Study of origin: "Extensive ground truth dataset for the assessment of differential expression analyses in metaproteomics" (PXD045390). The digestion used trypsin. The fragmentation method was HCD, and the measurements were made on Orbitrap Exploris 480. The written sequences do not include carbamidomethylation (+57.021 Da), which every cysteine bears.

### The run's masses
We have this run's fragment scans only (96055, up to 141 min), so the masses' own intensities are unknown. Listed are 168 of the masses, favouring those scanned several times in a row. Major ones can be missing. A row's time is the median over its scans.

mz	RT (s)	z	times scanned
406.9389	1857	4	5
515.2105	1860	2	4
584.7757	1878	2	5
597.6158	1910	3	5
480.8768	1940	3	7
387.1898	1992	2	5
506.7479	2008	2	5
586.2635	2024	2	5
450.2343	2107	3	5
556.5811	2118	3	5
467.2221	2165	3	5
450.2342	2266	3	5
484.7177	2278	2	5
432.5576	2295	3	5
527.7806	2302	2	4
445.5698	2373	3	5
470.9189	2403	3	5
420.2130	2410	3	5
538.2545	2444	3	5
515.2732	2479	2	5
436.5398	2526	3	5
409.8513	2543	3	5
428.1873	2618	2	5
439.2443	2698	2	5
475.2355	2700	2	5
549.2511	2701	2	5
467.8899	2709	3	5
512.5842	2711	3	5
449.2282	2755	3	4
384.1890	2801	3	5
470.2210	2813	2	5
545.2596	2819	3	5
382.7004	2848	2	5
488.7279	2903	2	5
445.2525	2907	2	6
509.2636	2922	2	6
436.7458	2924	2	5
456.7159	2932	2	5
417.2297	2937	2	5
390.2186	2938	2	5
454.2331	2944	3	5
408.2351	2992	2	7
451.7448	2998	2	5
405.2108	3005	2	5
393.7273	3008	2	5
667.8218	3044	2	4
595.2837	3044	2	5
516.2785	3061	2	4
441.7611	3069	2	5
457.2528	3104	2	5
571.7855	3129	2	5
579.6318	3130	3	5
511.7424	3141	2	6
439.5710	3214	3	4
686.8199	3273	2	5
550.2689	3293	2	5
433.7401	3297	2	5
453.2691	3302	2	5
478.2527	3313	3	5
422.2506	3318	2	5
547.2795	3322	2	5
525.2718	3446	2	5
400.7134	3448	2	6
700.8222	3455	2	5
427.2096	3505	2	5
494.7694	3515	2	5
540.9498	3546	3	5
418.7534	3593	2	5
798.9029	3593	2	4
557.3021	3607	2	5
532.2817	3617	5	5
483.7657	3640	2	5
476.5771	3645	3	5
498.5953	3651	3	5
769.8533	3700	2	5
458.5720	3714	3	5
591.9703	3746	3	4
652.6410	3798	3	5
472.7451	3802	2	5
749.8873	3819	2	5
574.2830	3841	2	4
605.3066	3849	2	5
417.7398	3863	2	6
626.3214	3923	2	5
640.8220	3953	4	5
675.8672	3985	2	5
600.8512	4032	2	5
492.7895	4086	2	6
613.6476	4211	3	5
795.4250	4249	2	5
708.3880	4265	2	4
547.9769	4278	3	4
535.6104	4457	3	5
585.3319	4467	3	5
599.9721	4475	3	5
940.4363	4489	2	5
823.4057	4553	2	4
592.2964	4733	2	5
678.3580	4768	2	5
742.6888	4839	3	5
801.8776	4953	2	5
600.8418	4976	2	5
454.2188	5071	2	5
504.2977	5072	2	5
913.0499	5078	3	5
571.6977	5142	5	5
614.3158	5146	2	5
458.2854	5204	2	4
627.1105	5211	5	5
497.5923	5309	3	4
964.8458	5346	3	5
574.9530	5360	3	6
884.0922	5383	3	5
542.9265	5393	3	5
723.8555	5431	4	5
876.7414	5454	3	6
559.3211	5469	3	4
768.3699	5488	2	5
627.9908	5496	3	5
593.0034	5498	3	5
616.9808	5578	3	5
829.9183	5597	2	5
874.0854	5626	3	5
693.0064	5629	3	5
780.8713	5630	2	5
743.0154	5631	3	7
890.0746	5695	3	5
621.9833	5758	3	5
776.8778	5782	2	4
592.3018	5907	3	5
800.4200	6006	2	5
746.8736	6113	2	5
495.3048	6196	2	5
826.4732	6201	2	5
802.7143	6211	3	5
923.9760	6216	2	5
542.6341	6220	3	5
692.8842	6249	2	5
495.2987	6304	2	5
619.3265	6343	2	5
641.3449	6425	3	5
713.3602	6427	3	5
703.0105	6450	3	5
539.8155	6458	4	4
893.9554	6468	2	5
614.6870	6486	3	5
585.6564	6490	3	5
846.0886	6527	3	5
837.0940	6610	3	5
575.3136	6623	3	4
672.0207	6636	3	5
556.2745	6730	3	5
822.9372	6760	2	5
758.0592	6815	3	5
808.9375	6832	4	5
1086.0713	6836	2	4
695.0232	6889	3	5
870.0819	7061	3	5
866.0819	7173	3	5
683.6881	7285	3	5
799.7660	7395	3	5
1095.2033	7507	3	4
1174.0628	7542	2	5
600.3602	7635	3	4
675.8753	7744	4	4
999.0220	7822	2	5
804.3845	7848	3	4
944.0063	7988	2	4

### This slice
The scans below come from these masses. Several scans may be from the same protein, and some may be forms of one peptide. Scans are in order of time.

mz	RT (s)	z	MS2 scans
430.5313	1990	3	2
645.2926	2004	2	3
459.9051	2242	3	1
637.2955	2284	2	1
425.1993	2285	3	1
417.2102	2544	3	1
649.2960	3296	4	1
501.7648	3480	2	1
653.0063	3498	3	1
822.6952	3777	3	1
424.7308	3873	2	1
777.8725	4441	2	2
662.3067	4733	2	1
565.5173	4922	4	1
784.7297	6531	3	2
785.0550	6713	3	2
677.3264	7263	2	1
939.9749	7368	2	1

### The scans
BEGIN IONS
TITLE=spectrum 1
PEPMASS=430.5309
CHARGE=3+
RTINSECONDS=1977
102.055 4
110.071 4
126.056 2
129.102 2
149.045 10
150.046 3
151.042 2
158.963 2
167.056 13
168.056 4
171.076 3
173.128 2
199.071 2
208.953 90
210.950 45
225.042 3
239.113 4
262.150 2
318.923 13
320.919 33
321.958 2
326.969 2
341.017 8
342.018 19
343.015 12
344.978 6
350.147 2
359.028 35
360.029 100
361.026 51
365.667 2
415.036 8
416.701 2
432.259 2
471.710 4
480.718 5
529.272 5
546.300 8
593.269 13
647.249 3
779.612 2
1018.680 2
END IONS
Best match: ESIETHPM[+15.9949]SSR [90%]
Source protein: Uncharacterized protein (RL0239, Q1MMS4, Rhizobium johnstonii)
Interpreted peaks: 102.055 a1, 110.071 Imm-H, 199.071 b2-H2O, 262.150 y2, 365.667 y6(2+), 471.710 y8-H2O(2+), 480.718 y8(2+), 529.272 y5-CH4SO, 593.269 y5

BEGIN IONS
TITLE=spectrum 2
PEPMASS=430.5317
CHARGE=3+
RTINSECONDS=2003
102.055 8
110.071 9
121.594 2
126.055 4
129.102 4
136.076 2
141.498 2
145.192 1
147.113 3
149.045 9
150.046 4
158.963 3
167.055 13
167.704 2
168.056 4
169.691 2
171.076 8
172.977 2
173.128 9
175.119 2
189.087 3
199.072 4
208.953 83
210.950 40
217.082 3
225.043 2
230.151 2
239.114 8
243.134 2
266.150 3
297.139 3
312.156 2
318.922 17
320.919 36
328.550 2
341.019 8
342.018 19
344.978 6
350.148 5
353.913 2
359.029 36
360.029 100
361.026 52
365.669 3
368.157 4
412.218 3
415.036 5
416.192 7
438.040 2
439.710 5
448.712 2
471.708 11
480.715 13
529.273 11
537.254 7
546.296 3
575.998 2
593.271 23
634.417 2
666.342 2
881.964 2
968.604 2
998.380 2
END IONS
The same precursor as scan 1 and at about the same time. Recurring here: scan 1's y5, y6(2+) and y8(2+).
Best match: ESIETHPM[+15.9949]SSR [99%]
Source protein: Uncharacterized protein (RL0239, Q1MMS4, Rhizobium johnstonii)
Interpreted peaks: 102.055 a1, 110.071 Imm-H, 175.119 y1, 189.087 a2, 199.072 b2-H2O, 217.082 b2, 297.139 y5(2+), 312.156 b3-H2O, 365.669 y6(2+), 416.192 y7(2+), 448.712 y8-CH4SO(2+), 471.708 y8-H2O(2+), 480.715 y8(2+), 529.273 y5-CH4SO, 537.254 y9(2+), 593.271 y5

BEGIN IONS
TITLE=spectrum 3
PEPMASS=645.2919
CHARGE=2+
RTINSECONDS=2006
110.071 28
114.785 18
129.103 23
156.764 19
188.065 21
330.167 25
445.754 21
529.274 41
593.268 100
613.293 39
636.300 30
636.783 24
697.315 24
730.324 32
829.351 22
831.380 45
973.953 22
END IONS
Best match: ESIETHPM[+15.9949]SSR [90%]
Source protein: Uncharacterized protein (RL0239, Q1MMS4, Rhizobium johnstonii)
Interpreted peaks: 110.071 Imm-H, 330.167 b3, 529.274 y5-CH4SO, 593.268 y5, 613.293 precursor-CH4SO(2+), 636.300 precursor-H2O(2+), 636.783 precursor-NH3(2+), 697.315 b6, 730.324 y6, 831.380 y7

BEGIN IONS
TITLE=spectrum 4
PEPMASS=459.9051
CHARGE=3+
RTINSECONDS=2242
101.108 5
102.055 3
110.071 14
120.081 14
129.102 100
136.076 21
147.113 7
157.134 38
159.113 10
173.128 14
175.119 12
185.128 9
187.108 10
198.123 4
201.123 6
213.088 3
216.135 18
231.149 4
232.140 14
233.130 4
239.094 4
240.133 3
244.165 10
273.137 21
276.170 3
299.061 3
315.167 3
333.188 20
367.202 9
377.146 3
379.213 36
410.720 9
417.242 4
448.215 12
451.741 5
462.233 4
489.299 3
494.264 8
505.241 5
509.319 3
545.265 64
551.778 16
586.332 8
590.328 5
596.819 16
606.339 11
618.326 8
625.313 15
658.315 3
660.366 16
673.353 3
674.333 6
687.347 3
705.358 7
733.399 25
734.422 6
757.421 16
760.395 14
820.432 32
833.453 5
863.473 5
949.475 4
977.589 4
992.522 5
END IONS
Best match: KFDGGISKPDGTR [90%]
Source protein: SnoaL-like domain-containing protein (pRL110500, Q1M5N6, Rhizobium johnstonii)
Interpreted peaks: 101.108 a1, 120.081 Imm-F, 175.119 y1, 273.137 y5(2+), 276.170 b2, 315.167 internal-GGIS, 333.188 y3, 377.146 internal-FDGG, 448.215 b4, 494.264 y10(2+), 505.241 b5, 545.265 y5, 551.778 b11(2+), 590.328 a6, 618.326 b6, 625.313 y12(2+), 687.347 b7-H2O, 705.358 b7, 760.395 y7, 833.453 b8

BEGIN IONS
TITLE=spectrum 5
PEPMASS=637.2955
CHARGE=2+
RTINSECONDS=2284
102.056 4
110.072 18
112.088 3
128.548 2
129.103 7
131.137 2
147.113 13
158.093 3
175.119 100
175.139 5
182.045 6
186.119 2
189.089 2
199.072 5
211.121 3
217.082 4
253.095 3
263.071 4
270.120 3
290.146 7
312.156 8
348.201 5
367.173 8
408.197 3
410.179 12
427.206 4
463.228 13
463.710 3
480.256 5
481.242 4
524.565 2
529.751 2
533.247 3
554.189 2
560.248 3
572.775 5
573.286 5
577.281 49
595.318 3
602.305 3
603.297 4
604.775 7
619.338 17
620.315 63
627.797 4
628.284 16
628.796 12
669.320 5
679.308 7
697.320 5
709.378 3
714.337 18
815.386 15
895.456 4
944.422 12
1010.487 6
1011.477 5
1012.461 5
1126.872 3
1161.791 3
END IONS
Relative to scan 3, the neutral mass is about 15.99 Da lighter. Recurring here: that scan's b6. Shifted by that mass: scan 3's y5 to 577.281, y6 to 714.337, y7 to 815.386.
Best match: ESIETHPMSSR [99%]
Source protein: Uncharacterized protein (RL0239, Q1MMS4, Rhizobium johnstonii)
Interpreted peaks: 102.056 a1, 110.072 Imm-H, 112.088 Imm-R-NH3, 158.093 y1-NH3, 175.119 y1, 189.089 a2, 199.072 b2-H2O, 217.082 b2, 312.156 b3-H2O, 408.197 y7(2+), 463.710 y8-H2O(2+), 481.242 internal-IETH, 572.775 y10(2+), 577.281 y5, 628.284 precursor-H2O(2+), 669.320 a6, 679.308 b6-H2O, 697.320 b6, 714.337 y6, 815.386 y7, 944.422 y8

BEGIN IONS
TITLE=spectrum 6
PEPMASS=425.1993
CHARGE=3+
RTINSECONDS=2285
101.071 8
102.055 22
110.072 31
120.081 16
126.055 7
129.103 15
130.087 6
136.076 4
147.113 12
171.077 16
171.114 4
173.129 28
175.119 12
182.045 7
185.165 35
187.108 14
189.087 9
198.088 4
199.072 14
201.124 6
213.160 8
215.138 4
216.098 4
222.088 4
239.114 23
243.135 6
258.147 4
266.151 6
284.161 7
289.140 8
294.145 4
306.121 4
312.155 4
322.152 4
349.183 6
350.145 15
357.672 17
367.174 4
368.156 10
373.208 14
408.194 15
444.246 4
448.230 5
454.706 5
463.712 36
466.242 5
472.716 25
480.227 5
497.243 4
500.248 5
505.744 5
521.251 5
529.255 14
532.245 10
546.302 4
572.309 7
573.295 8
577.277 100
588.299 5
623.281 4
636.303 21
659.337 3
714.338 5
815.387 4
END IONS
The same neutral mass as scan 5, at another charge and at about the same time. Recurring here: scan 5's y1, y5, y6, y7 and y7(2+).
Best match: ESIETHPMSSR [99%]
Source protein: Uncharacterized protein (RL0239, Q1MMS4, Rhizobium johnstonii)
Interpreted peaks: 102.055 a1, 110.072 Imm-H, 173.129 internal-SI-CO, 175.119 y1, 189.087 a2, 199.072 b2-H2O, 201.124 internal-SI, 215.138 internal-IE-CO, 239.114 internal-TH, 243.135 internal-IE, 289.140 y5(2+), 312.155 b3-H2O, 349.183 y3, 350.145 internal-ETH-H2O, 357.672 y6(2+), 368.156 internal-ETH, 408.194 y7(2+), 463.712 y8-H2O(2+), 472.716 y8(2+), 480.227 y4, 529.255 y9(2+), 577.277 y5, 714.338 y6, 815.387 y7

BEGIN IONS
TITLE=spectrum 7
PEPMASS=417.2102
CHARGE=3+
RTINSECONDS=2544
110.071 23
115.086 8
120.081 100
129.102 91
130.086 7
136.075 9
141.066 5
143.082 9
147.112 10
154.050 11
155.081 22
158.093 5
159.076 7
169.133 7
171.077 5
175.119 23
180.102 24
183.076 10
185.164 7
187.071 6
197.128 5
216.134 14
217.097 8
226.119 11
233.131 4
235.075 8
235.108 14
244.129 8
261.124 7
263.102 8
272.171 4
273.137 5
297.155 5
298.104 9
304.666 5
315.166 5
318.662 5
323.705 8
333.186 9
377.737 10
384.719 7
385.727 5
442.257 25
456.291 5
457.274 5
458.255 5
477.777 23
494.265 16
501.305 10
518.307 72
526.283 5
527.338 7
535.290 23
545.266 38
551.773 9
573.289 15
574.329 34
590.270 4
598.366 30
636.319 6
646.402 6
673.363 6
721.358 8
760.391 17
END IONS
Relative to scan 4, this peptide measures about 128.08 Da lighter. Shared peaks include scan 4's y1, y3, y5, y5(2+), y7 and y10(2+).
Best match: FDGGISKPDGTR [99%]
Source protein: SnoaL-like domain-containing protein (pRL110500, Q1M5N6, Rhizobium johnstonii)
Interpreted peaks: 120.081 Imm-F, 158.093 y1-NH3, 175.119 y1, 235.108 a2, 263.102 b2, 273.137 y5(2+), 315.166 internal-GGIS, 333.186 y3, 494.265 y10(2+), 545.266 y5, 551.773 y11(2+), 673.363 y6, 760.391 y7

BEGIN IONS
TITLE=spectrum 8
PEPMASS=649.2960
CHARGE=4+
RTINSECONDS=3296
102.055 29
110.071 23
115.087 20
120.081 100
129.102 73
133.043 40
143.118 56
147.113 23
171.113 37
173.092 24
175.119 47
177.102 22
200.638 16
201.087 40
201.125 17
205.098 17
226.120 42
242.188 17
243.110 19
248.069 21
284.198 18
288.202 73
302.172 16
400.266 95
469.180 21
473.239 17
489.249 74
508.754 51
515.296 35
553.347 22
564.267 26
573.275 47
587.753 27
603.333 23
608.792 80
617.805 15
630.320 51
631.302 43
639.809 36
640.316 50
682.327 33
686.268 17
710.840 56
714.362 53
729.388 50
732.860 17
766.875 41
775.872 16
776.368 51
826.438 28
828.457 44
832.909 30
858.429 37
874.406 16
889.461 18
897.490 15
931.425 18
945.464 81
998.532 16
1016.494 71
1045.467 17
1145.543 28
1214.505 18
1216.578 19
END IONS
Best match: KLSCPQCGNEGFAEASEVDDPKR [99%]
Source protein: Uncharacterized protein (A4U53_33020, A0A179BCF1, Rhizobium leguminosarum)
Interpreted peaks: 102.055 Imm-E, 120.081 Imm-F, 133.043 Imm-C(cam), 173.092 internal-AE-CO, 175.119 y1, 177.102 internal-GF-CO, 200.638 y3(2+), 201.087 internal-AE, 201.125 internal-LS, 205.098 internal-GF, 226.120 internal-PQ, 242.188 b2, 248.069 internal-SC, 400.266 y3, 473.239 y8(2+), 489.249 b4, 508.754 y9(2+), 515.296 y4, 564.267 y10-H2O(2+), 573.275 y10(2+), 587.753 b10(2+), 608.792 y11(2+), 630.320 y5, 682.327 y12(2+), 710.840 y13(2+), 714.362 b6, 729.388 y6, 858.429 y7, 931.425 b8, 945.464 y8, 1016.494 y9, 1045.467 b9, 1145.543 y10, 1214.505 b11-NH3, 1216.578 y11

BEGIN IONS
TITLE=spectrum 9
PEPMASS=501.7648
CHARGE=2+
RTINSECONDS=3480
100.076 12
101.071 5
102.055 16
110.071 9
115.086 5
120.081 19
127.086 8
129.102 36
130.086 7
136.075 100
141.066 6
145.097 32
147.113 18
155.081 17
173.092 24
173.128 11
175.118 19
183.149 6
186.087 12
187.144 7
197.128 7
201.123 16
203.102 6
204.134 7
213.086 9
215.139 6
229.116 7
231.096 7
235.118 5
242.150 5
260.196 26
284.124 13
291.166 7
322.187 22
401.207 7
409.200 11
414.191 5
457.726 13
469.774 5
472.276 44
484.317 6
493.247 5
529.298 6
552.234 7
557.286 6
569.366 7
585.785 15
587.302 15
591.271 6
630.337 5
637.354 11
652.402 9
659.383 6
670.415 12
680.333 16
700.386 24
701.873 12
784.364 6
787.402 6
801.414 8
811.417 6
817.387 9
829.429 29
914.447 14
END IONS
Best match: ATELDPDLK via the M+1 peak [90%]
Source protein: Two component response regulator transcriptional regulatory protein (RL4093, Q1MBV1, Rhizobium johnstonii)
Interpreted peaks: 102.055 Imm-E, 129.102 y1-H2O, 130.086 y1-NH3, 145.097 a2, 147.113 y1, 155.081 b2-H2O, 173.092 b2, 260.196 y2, 284.124 b3-H2O, 472.276 y4, 587.302 y5, 700.386 y6, 811.417 y7-H2O, 829.429 y7
Probably co-isolated: KIIVDTYGGAAPHGGGAFSGK (4+), giving 204.134 y2, 291.166 y3, 569.366 b5, 670.415 b6, 680.333 y8, 914.447 y10

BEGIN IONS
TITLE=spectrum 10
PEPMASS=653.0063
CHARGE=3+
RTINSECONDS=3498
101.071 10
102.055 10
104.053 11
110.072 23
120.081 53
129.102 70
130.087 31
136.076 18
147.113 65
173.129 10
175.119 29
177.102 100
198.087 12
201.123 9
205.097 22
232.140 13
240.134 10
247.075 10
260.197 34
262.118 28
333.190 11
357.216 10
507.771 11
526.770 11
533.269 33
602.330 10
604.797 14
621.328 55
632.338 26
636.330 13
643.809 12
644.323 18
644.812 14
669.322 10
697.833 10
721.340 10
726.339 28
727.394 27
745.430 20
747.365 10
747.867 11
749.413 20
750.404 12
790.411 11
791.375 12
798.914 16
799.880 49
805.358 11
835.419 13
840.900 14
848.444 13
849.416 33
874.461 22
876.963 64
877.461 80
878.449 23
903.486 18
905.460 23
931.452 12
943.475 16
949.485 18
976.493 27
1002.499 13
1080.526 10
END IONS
Best match: GFGVQRPSNHQENFVIK [99%]
Source protein: Uncharacterized protein (A4U53_33020, A0A179BCF1, Rhizobium leguminosarum)
Interpreted peaks: 101.071 Imm-Q, 102.055 Imm-E, 110.072 Imm-H, 120.081 Imm-F, 129.102 y1-H2O, 130.087 y1-NH3, 147.113 y1, 177.102 a2, 205.097 b2, 260.197 y2, 262.118 b3, 507.771 y8(2+), 604.797 b11(2+), 669.322 b12(2+), 726.339 b13(2+), 749.413 y6, 790.411 y13-NH3(2+), 791.375 b14-NH3(2+), 798.914 y13(2+), 799.880 b14(2+), 840.900 b15-NH3(2+), 848.444 y14(2+), 849.416 b15(2+), 876.963 y15(2+), 877.461 y7, 943.475 b9, 1080.526 b10

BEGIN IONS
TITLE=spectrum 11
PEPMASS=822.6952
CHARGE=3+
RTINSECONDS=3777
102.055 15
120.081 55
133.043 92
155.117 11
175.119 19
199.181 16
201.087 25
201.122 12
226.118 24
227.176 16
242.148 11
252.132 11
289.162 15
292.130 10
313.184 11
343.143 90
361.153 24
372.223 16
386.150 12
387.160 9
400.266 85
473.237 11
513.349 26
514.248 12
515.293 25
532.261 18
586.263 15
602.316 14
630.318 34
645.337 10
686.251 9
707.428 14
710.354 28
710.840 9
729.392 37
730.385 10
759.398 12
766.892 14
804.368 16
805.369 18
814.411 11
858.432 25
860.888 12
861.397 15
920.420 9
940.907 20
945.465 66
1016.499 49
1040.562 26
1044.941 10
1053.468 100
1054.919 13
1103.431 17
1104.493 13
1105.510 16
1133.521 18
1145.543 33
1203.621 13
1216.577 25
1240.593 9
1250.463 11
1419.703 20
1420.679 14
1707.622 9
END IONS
Compared with scan 8, the neutral mass is about 128.09 Da lighter. The peaks in common include scan 8's y6, y7, y8, y8(2+), y9, y10, y11 and y13(2+). Shifted by that mass: scan 8's b4 to 361.153 (b3 here), b6 to 586.263 (b5 here).
Best match: LSCPQCGNEGFAEASEVDDPKR [99%]
Source protein: Uncharacterized protein (A4U53_33020, A0A179BCF1, Rhizobium leguminosarum)
Interpreted peaks: 102.055 Imm-E, 120.081 Imm-F, 133.043 Imm-C(cam), 175.119 y1, 201.087 internal-AE, 201.122 b2, 226.118 internal-PQ, 343.143 b3-H2O, 361.153 b3, 386.150 internal-CPQ, 400.266 y3, 473.237 y8(2+), 515.293 y4, 586.263 b5, 630.318 y5, 686.251 internal-PQCGNE, 710.840 y13(2+), 729.392 y6, 858.432 y7, 860.888 y16(2+), 861.397 y16(2+) M+1, 940.907 y17(2+), 945.465 y8, 1016.499 y9, 1044.941 y19-NH3(2+), 1053.468 y19(2+), 1103.431 b10, 1145.543 y10, 1216.577 y11, 1420.679 y13
Probably co-isolated: ILTDYGFEGHPLRK (2+), giving 227.176 b2, 513.349 y4, 707.428 y6, 1040.562 y9, 1133.521 b10, 1203.621 y10, 1419.703 y12

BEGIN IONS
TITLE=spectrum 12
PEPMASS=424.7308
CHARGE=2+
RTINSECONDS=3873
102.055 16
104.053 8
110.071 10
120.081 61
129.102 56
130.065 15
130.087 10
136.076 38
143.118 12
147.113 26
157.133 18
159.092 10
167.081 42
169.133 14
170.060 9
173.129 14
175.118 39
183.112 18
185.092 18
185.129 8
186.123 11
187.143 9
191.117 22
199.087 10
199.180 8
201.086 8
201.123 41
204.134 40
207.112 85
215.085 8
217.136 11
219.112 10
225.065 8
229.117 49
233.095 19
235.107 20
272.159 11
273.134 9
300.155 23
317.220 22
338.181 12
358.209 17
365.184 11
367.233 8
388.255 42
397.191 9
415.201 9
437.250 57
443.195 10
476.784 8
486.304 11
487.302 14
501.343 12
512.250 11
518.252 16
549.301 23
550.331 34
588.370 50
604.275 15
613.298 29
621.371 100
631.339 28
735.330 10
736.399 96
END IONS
Best match: EMSLALGK [95%]
Source protein: Uncharacterized protein (RL0239, Q1MMS4, Rhizobium johnstonii)
Interpreted peaks: 102.055 a1, 104.053 Imm-M, 129.102 y1-H2O, 130.087 y1-NH3, 147.113 y1, 186.123 y2-H2O, 204.134 y2, 233.095 a2, 317.220 y3, 388.255 y4, 443.195 b4-H2O, 501.343 y5, 588.370 y6
Probably co-isolated: LDAIVYR (2+), giving 175.118 y1, 229.117 b2, 300.155 b3, 338.181 y2, 437.250 y3, 550.331 y4, 621.371 y5, 736.399 y6

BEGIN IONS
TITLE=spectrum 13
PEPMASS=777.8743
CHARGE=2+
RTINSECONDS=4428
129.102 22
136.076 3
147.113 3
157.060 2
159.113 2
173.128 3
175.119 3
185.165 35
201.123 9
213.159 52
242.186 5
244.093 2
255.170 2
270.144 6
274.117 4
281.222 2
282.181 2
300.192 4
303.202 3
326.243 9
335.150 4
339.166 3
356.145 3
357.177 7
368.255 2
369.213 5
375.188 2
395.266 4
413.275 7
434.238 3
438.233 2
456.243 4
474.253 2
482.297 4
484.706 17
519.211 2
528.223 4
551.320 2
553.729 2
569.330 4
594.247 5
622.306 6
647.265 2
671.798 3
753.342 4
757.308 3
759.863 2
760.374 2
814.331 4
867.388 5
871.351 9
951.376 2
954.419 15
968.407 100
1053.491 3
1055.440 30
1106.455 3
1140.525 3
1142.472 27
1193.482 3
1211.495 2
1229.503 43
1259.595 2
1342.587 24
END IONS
Best match: LVLSSSPGGYCVCR [99%]
Source protein: Uncharacterized protein (RL0239, Q1MMS4, Rhizobium johnstonii)
Interpreted peaks: 136.076 Imm-Y, 173.128 internal-LS-CO, 175.119 y1, 185.165 a2, 201.123 internal-LS, 213.159 b2, 282.181 internal-VLS-H2O, 300.192 internal-VLS, 326.243 b3, 335.150 y2, 375.188 internal-LSSS, 395.266 b4-H2O, 413.275 b4, 482.297 b5-H2O, 484.706 y8(2+), 528.223 y9(2+), 569.330 b6-H2O, 594.247 y4, 671.798 y12(2+), 757.308 y5, 814.331 y6, 871.351 y7, 951.376 y8-NH3, 968.407 y8, 1055.440 y9, 1142.472 y10, 1211.495 y11-H2O, 1229.503 y11, 1342.587 y12
Probably co-isolated: LKPEEYQGGTSSVSNMGMMGVK (3+), giving 147.113 y1, 242.186 b2, 303.202 y3, 622.306 y6, 753.342 y7, 867.388 y8, 954.419 y9, 1053.491 y10, 1140.525 y11

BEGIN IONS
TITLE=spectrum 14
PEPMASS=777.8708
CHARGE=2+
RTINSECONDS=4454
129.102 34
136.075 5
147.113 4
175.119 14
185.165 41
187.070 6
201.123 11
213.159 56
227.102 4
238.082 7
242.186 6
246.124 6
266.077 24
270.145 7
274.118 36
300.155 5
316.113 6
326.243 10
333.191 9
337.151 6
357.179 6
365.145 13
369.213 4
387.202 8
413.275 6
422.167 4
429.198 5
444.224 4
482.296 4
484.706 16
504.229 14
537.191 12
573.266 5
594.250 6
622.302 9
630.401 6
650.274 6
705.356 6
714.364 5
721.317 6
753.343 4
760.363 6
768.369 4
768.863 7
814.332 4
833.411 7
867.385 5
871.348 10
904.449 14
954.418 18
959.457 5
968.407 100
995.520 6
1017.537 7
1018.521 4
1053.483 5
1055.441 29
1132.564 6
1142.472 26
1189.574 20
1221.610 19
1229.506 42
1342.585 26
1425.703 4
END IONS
Same precursor as scan 13 and at about the same time. The peaks in common include scan 13's y6, y7, y8, y8(2+), y9, y10, y11 and y12.
Best match: LVLSSSPGGYCVCR [99%]
Source protein: Uncharacterized protein (RL0239, Q1MMS4, Rhizobium johnstonii)
Interpreted peaks: 136.075 Imm-Y, 175.119 y1, 185.165 a2, 201.123 internal-LS, 213.159 b2, 326.243 b3, 413.275 b4, 482.296 b5-H2O, 484.706 y8(2+), 594.250 y4, 768.863 precursor-H2O(2+), 814.332 y6, 871.348 y7, 968.407 y8, 1055.441 y9, 1142.472 y10, 1229.506 y11, 1342.585 y12
Probably co-isolated: KGFPESYDTGAILR (2+), giving 333.191 b3, 995.520 y9, 1221.610 y11, 1425.703 y13

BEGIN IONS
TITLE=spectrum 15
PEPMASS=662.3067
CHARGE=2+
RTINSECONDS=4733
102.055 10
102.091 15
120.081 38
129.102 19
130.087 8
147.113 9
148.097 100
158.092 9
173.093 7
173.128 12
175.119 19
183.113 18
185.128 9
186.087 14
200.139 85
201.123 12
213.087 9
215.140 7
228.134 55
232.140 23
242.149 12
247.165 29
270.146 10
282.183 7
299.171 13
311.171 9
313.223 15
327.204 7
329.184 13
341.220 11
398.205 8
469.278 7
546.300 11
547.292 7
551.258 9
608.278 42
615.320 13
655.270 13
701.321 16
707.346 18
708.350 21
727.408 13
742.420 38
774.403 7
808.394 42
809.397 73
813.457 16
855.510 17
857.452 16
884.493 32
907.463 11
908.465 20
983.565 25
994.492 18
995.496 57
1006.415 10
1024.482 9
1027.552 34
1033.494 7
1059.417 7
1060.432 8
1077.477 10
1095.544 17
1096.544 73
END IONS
Best match: no peptide assigned

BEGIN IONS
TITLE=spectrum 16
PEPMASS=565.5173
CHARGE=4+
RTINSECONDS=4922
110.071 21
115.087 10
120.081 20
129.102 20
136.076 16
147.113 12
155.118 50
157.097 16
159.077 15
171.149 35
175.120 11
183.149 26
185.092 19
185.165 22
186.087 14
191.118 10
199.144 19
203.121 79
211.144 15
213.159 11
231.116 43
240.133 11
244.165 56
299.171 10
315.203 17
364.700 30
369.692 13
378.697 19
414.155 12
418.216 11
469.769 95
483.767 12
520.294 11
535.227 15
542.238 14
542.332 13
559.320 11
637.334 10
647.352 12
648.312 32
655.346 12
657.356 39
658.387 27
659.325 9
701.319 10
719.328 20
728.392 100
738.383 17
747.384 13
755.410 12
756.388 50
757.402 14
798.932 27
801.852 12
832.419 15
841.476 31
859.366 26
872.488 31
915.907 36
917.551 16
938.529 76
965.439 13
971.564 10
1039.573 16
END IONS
Best match: VMVVLDSDHSYEHVLAECR [99%]
Source protein: Uncharacterized protein (RL0239, Q1MMS4, Rhizobium johnstonii)
Interpreted peaks: 110.071 Imm-H, 136.076 Imm-Y, 175.120 y1, 203.121 a2, 231.116 b2, 535.227 y4, 542.332 b5, 648.312 y5, 657.356 b6, 747.384 y6, 801.852 y13(2+), 859.366 y14(2+), 915.907 y15(2+), 965.439 y16(2+)

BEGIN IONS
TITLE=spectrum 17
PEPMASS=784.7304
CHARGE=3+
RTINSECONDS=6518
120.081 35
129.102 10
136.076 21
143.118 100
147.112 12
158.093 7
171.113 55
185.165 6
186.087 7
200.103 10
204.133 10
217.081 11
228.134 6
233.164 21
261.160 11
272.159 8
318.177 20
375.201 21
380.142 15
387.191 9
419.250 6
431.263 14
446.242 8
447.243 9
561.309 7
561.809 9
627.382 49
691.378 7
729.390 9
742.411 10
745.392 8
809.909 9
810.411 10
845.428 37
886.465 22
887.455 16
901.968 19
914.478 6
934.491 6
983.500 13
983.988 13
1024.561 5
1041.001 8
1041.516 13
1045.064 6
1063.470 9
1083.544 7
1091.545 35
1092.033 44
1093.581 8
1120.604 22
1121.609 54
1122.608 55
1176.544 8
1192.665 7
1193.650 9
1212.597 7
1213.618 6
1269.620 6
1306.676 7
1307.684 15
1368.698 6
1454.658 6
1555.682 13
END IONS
Best match: AVTDYLAETDRFEVDPVLNGK [99%]
Source protein: Uncharacterized protein (RL0239, Q1MMS4, Rhizobium johnstonii)
Interpreted peaks: 120.081 Imm-F, 129.102 y1-H2O, 136.076 Imm-Y, 143.118 a2, 147.112 y1, 171.113 b2, 204.133 y2, 217.081 internal-TD, 228.134 internal-LN, 272.159 b3, 318.177 y3, 380.142 internal-TDY, 387.191 b4, 431.263 y4, 627.382 y6, 742.411 y7, 745.392 y13(2+), 809.909 y14(2+), 810.411 y14(2+) M+1, 845.428 y15(2+), 901.968 y16(2+), 983.500 y17(2+), 1041.001 y18(2+), 1091.545 y19(2+)

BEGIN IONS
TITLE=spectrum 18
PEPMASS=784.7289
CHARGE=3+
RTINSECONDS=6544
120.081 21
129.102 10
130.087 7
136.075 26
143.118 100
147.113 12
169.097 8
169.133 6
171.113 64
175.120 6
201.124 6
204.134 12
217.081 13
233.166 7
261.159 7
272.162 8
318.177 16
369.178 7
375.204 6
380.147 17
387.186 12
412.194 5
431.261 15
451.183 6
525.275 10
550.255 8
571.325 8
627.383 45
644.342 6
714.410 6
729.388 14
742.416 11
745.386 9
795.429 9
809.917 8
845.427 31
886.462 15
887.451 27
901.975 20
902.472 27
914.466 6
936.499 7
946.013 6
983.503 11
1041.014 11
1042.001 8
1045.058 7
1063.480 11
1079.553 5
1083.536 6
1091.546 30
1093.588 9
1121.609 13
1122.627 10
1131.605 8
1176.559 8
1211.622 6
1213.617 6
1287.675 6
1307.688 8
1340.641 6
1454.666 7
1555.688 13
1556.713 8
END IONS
The same precursor as scan 17 and at about the same time. Recurring here: scan 17's y7, y13(2+), y14(2+), y15(2+), y16(2+), y17(2+), y18(2+) and y19(2+).
Best match: AVTDYLAETDRFEVDPVLNGK [99%]
Source protein: Uncharacterized protein (RL0239, Q1MMS4, Rhizobium johnstonii)
Interpreted peaks: 120.081 Imm-F, 129.102 y1-H2O, 130.087 y1-NH3, 136.075 Imm-Y, 143.118 a2, 147.113 y1, 171.113 b2, 201.124 internal-VT, 204.134 y2, 217.081 internal-TD, 272.162 b3, 318.177 y3, 369.178 b4-H2O, 380.147 internal-TDY, 387.186 b4, 431.261 y4, 550.255 b5, 627.383 y6, 742.416 y7, 745.386 y13(2+), 809.917 y14(2+), 845.427 y15(2+), 901.975 y16(2+), 902.472 y16(2+) M+1, 983.503 y17(2+), 1041.014 y18(2+), 1091.546 y19(2+)

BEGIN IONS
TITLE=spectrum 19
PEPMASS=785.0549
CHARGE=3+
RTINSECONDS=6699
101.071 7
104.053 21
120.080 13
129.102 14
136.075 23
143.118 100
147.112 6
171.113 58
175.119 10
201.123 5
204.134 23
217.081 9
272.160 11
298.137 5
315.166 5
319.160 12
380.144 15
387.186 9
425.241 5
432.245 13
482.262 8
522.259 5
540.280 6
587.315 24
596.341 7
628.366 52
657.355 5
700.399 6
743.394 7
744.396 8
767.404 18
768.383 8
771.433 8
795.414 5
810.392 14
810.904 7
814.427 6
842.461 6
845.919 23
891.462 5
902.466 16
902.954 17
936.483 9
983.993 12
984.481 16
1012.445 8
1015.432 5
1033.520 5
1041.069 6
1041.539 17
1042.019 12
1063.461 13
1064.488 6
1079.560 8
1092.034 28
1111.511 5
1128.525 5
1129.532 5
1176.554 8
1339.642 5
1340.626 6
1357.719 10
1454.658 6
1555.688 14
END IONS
Relative to scan 17, the neutral mass is about 0.97 Da heavier. Shared peaks include scan 17's b2, b3, b4, y1 and y2. Shifted by that mass, divided by the ion's charge: that scan's y4 to 432.245, y6 to 628.366, y7 to 743.394, y14(2+) to 810.392, y15(2+) to 845.919.
Best match: AVTDYLAETDRFEVDPVLN[+0.9840]GK [99%]
Source protein: Uncharacterized protein (RL0239, Q1MMS4, Rhizobium johnstonii)
Interpreted peaks: 120.080 Imm-F, 129.102 y1-H2O, 136.075 Imm-Y, 143.118 a2, 147.112 y1, 171.113 b2, 201.123 internal-VT, 204.134 y2, 217.081 internal-TD, 272.160 b3, 319.160 y3, 380.144 internal-TDY, 387.186 b4, 425.241 internal-DPVL, 432.245 y4, 482.262 internal-PVLN[+0.9840]G, 628.366 y6, 743.394 y7, 810.392 y14(2+), 842.461 y8, 845.919 y15(2+), 902.466 y16(2+), 983.993 y17(2+), 1092.034 y19(2+)

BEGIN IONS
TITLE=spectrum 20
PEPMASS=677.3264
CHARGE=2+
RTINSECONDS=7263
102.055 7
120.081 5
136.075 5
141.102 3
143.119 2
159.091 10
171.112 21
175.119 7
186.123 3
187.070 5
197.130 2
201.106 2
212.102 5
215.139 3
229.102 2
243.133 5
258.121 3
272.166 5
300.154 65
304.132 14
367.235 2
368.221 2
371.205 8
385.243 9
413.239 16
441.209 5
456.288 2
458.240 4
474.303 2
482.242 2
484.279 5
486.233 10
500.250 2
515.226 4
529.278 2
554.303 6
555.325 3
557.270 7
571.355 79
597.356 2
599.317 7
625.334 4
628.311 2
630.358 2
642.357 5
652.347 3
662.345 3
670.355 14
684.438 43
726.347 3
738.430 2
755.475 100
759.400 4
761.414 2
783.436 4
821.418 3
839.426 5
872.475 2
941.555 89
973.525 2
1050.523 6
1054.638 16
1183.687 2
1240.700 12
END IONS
Best match: ISGFTGYLPNPMG [90%]
Source protein: SnoaL-like domain-containing protein (pRL110500, Q1M5N6, Rhizobium johnstonii)
Interpreted peaks: 120.081 Imm-F, 136.075 Imm-Y, 304.132 y3, 515.226 y5, 628.311 y6, 726.347 b7, 821.418 b8-H2O, 839.426 b8, 1050.523 b10
Probably co-isolated: IGELWALPSLVR (2+), giving 171.112 b2, 175.119 y1, 300.154 b3, 413.239 b4, 474.303 y4, 571.355 y5, 599.317 b5, 670.355 b6, 684.438 y6, 755.475 y7, 783.436 b7, 941.555 y8, 1054.638 y9, 1183.687 y10, 1240.700 y11

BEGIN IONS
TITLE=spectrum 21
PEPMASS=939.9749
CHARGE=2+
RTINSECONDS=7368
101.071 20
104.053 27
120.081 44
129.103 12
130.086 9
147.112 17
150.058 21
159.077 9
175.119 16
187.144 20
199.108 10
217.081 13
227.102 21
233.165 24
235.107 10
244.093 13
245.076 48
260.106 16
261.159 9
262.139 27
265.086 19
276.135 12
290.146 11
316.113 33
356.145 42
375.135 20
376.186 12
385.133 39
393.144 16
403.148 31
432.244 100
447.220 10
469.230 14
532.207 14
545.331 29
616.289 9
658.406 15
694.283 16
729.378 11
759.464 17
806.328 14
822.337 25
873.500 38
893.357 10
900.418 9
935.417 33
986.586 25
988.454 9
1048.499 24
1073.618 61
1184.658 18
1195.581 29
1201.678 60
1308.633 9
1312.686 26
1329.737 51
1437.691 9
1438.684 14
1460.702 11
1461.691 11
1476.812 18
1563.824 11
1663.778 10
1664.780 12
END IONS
Best match: DEASFQQSLNTLIGLDK [99%]
Source protein: Uncharacterized protein (RL0239, Q1MMS4, Rhizobium johnstonii)
Interpreted peaks: 101.071 Imm-Q, 120.081 Imm-F, 129.103 y1-H2O, 130.086 y1-NH3, 147.112 y1, 159.077 internal-AS, 217.081 a2, 235.107 internal-SF, 245.076 b2, 262.139 y2, 276.135 internal-FQ, 316.113 b3, 385.133 b4-H2O, 403.148 b4, 432.244 y4, 532.207 b5-H2O, 545.331 y5, 658.406 y6, 759.464 y7, 806.328 b7, 873.500 y8, 893.357 b8, 986.586 y9, 1073.618 y10, 1184.658 y11-NH3, 1201.678 y11, 1329.737 y12, 1476.812 y13, 1563.824 y14

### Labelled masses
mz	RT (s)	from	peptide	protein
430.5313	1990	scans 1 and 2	ESIETHPM[+15.9949]SSR	Uncharacterized protein (Q1MMS4)
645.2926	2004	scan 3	ESIETHPM[+15.9949]SSR	Uncharacterized protein (Q1MMS4)
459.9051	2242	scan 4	KFDGGISKPDGTR	SnoaL-like domain-containing protein (Q1M5N6)
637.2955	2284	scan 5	ESIETHPMSSR	Uncharacterized protein (Q1MMS4)
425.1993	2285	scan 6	ESIETHPMSSR	Uncharacterized protein (Q1MMS4)
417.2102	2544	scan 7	FDGGISKPDGTR	SnoaL-like domain-containing protein (Q1M5N6)
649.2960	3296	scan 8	KLSCPQCGNEGFAEASEVDDPKR	Uncharacterized protein (A0A179BCF1)
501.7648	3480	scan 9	ATELDPDLK via the M+1 peak	Two component response regulator transcriptional regulatory protein (Q1MBV1)
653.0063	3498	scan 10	GFGVQRPSNHQENFVIK	Uncharacterized protein (A0A179BCF1)
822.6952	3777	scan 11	LSCPQCGNEGFAEASEVDDPKR	Uncharacterized protein (A0A179BCF1)
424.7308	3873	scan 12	EMSLALGK	Uncharacterized protein (Q1MMS4)
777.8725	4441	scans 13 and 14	LVLSSSPGGYCVCR	Uncharacterized protein (Q1MMS4)
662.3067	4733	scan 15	unlabelled	-
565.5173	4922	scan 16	VMVVLDSDHSYEHVLAECR	Uncharacterized protein (Q1MMS4)
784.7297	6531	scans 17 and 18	AVTDYLAETDRFEVDPVLNGK	Uncharacterized protein (Q1MMS4)
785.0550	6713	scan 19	AVTDYLAETDRFEVDPVLN[+0.9840]GK	Uncharacterized protein (Q1MMS4)
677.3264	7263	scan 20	ISGFTGYLPNPMG	SnoaL-like domain-containing protein (Q1M5N6)
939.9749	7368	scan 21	DEASFQQSLNTLIGLDK	Uncharacterized protein (Q1MMS4)

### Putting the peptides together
- Scans 1, 2, 3, 5, 6, 12, 13, 14, 16, 17, 18, 19 and 21: 6 peptides of Uncharacterized protein (RL0239, Q1MMS4, Rhizobium johnstonii). These scans cover residues 16-40, 117-127, 154-172 and 216-250 of its 252 residues.
- Scans 4, 7 and 20: 3 peptides of SnoaL-like domain-containing protein (pRL110500, Q1M5N6, Rhizobium johnstonii). These scans cover residues 116-128 and 148-160 of its 160 residues.
- Scans 8, 10 and 11: 3 peptides of Uncharacterized protein (A4U53_33020, A0A179BCF1, Rhizobium leguminosarum). These scans cover residues 10-32 and 45-61 of its 81 residues.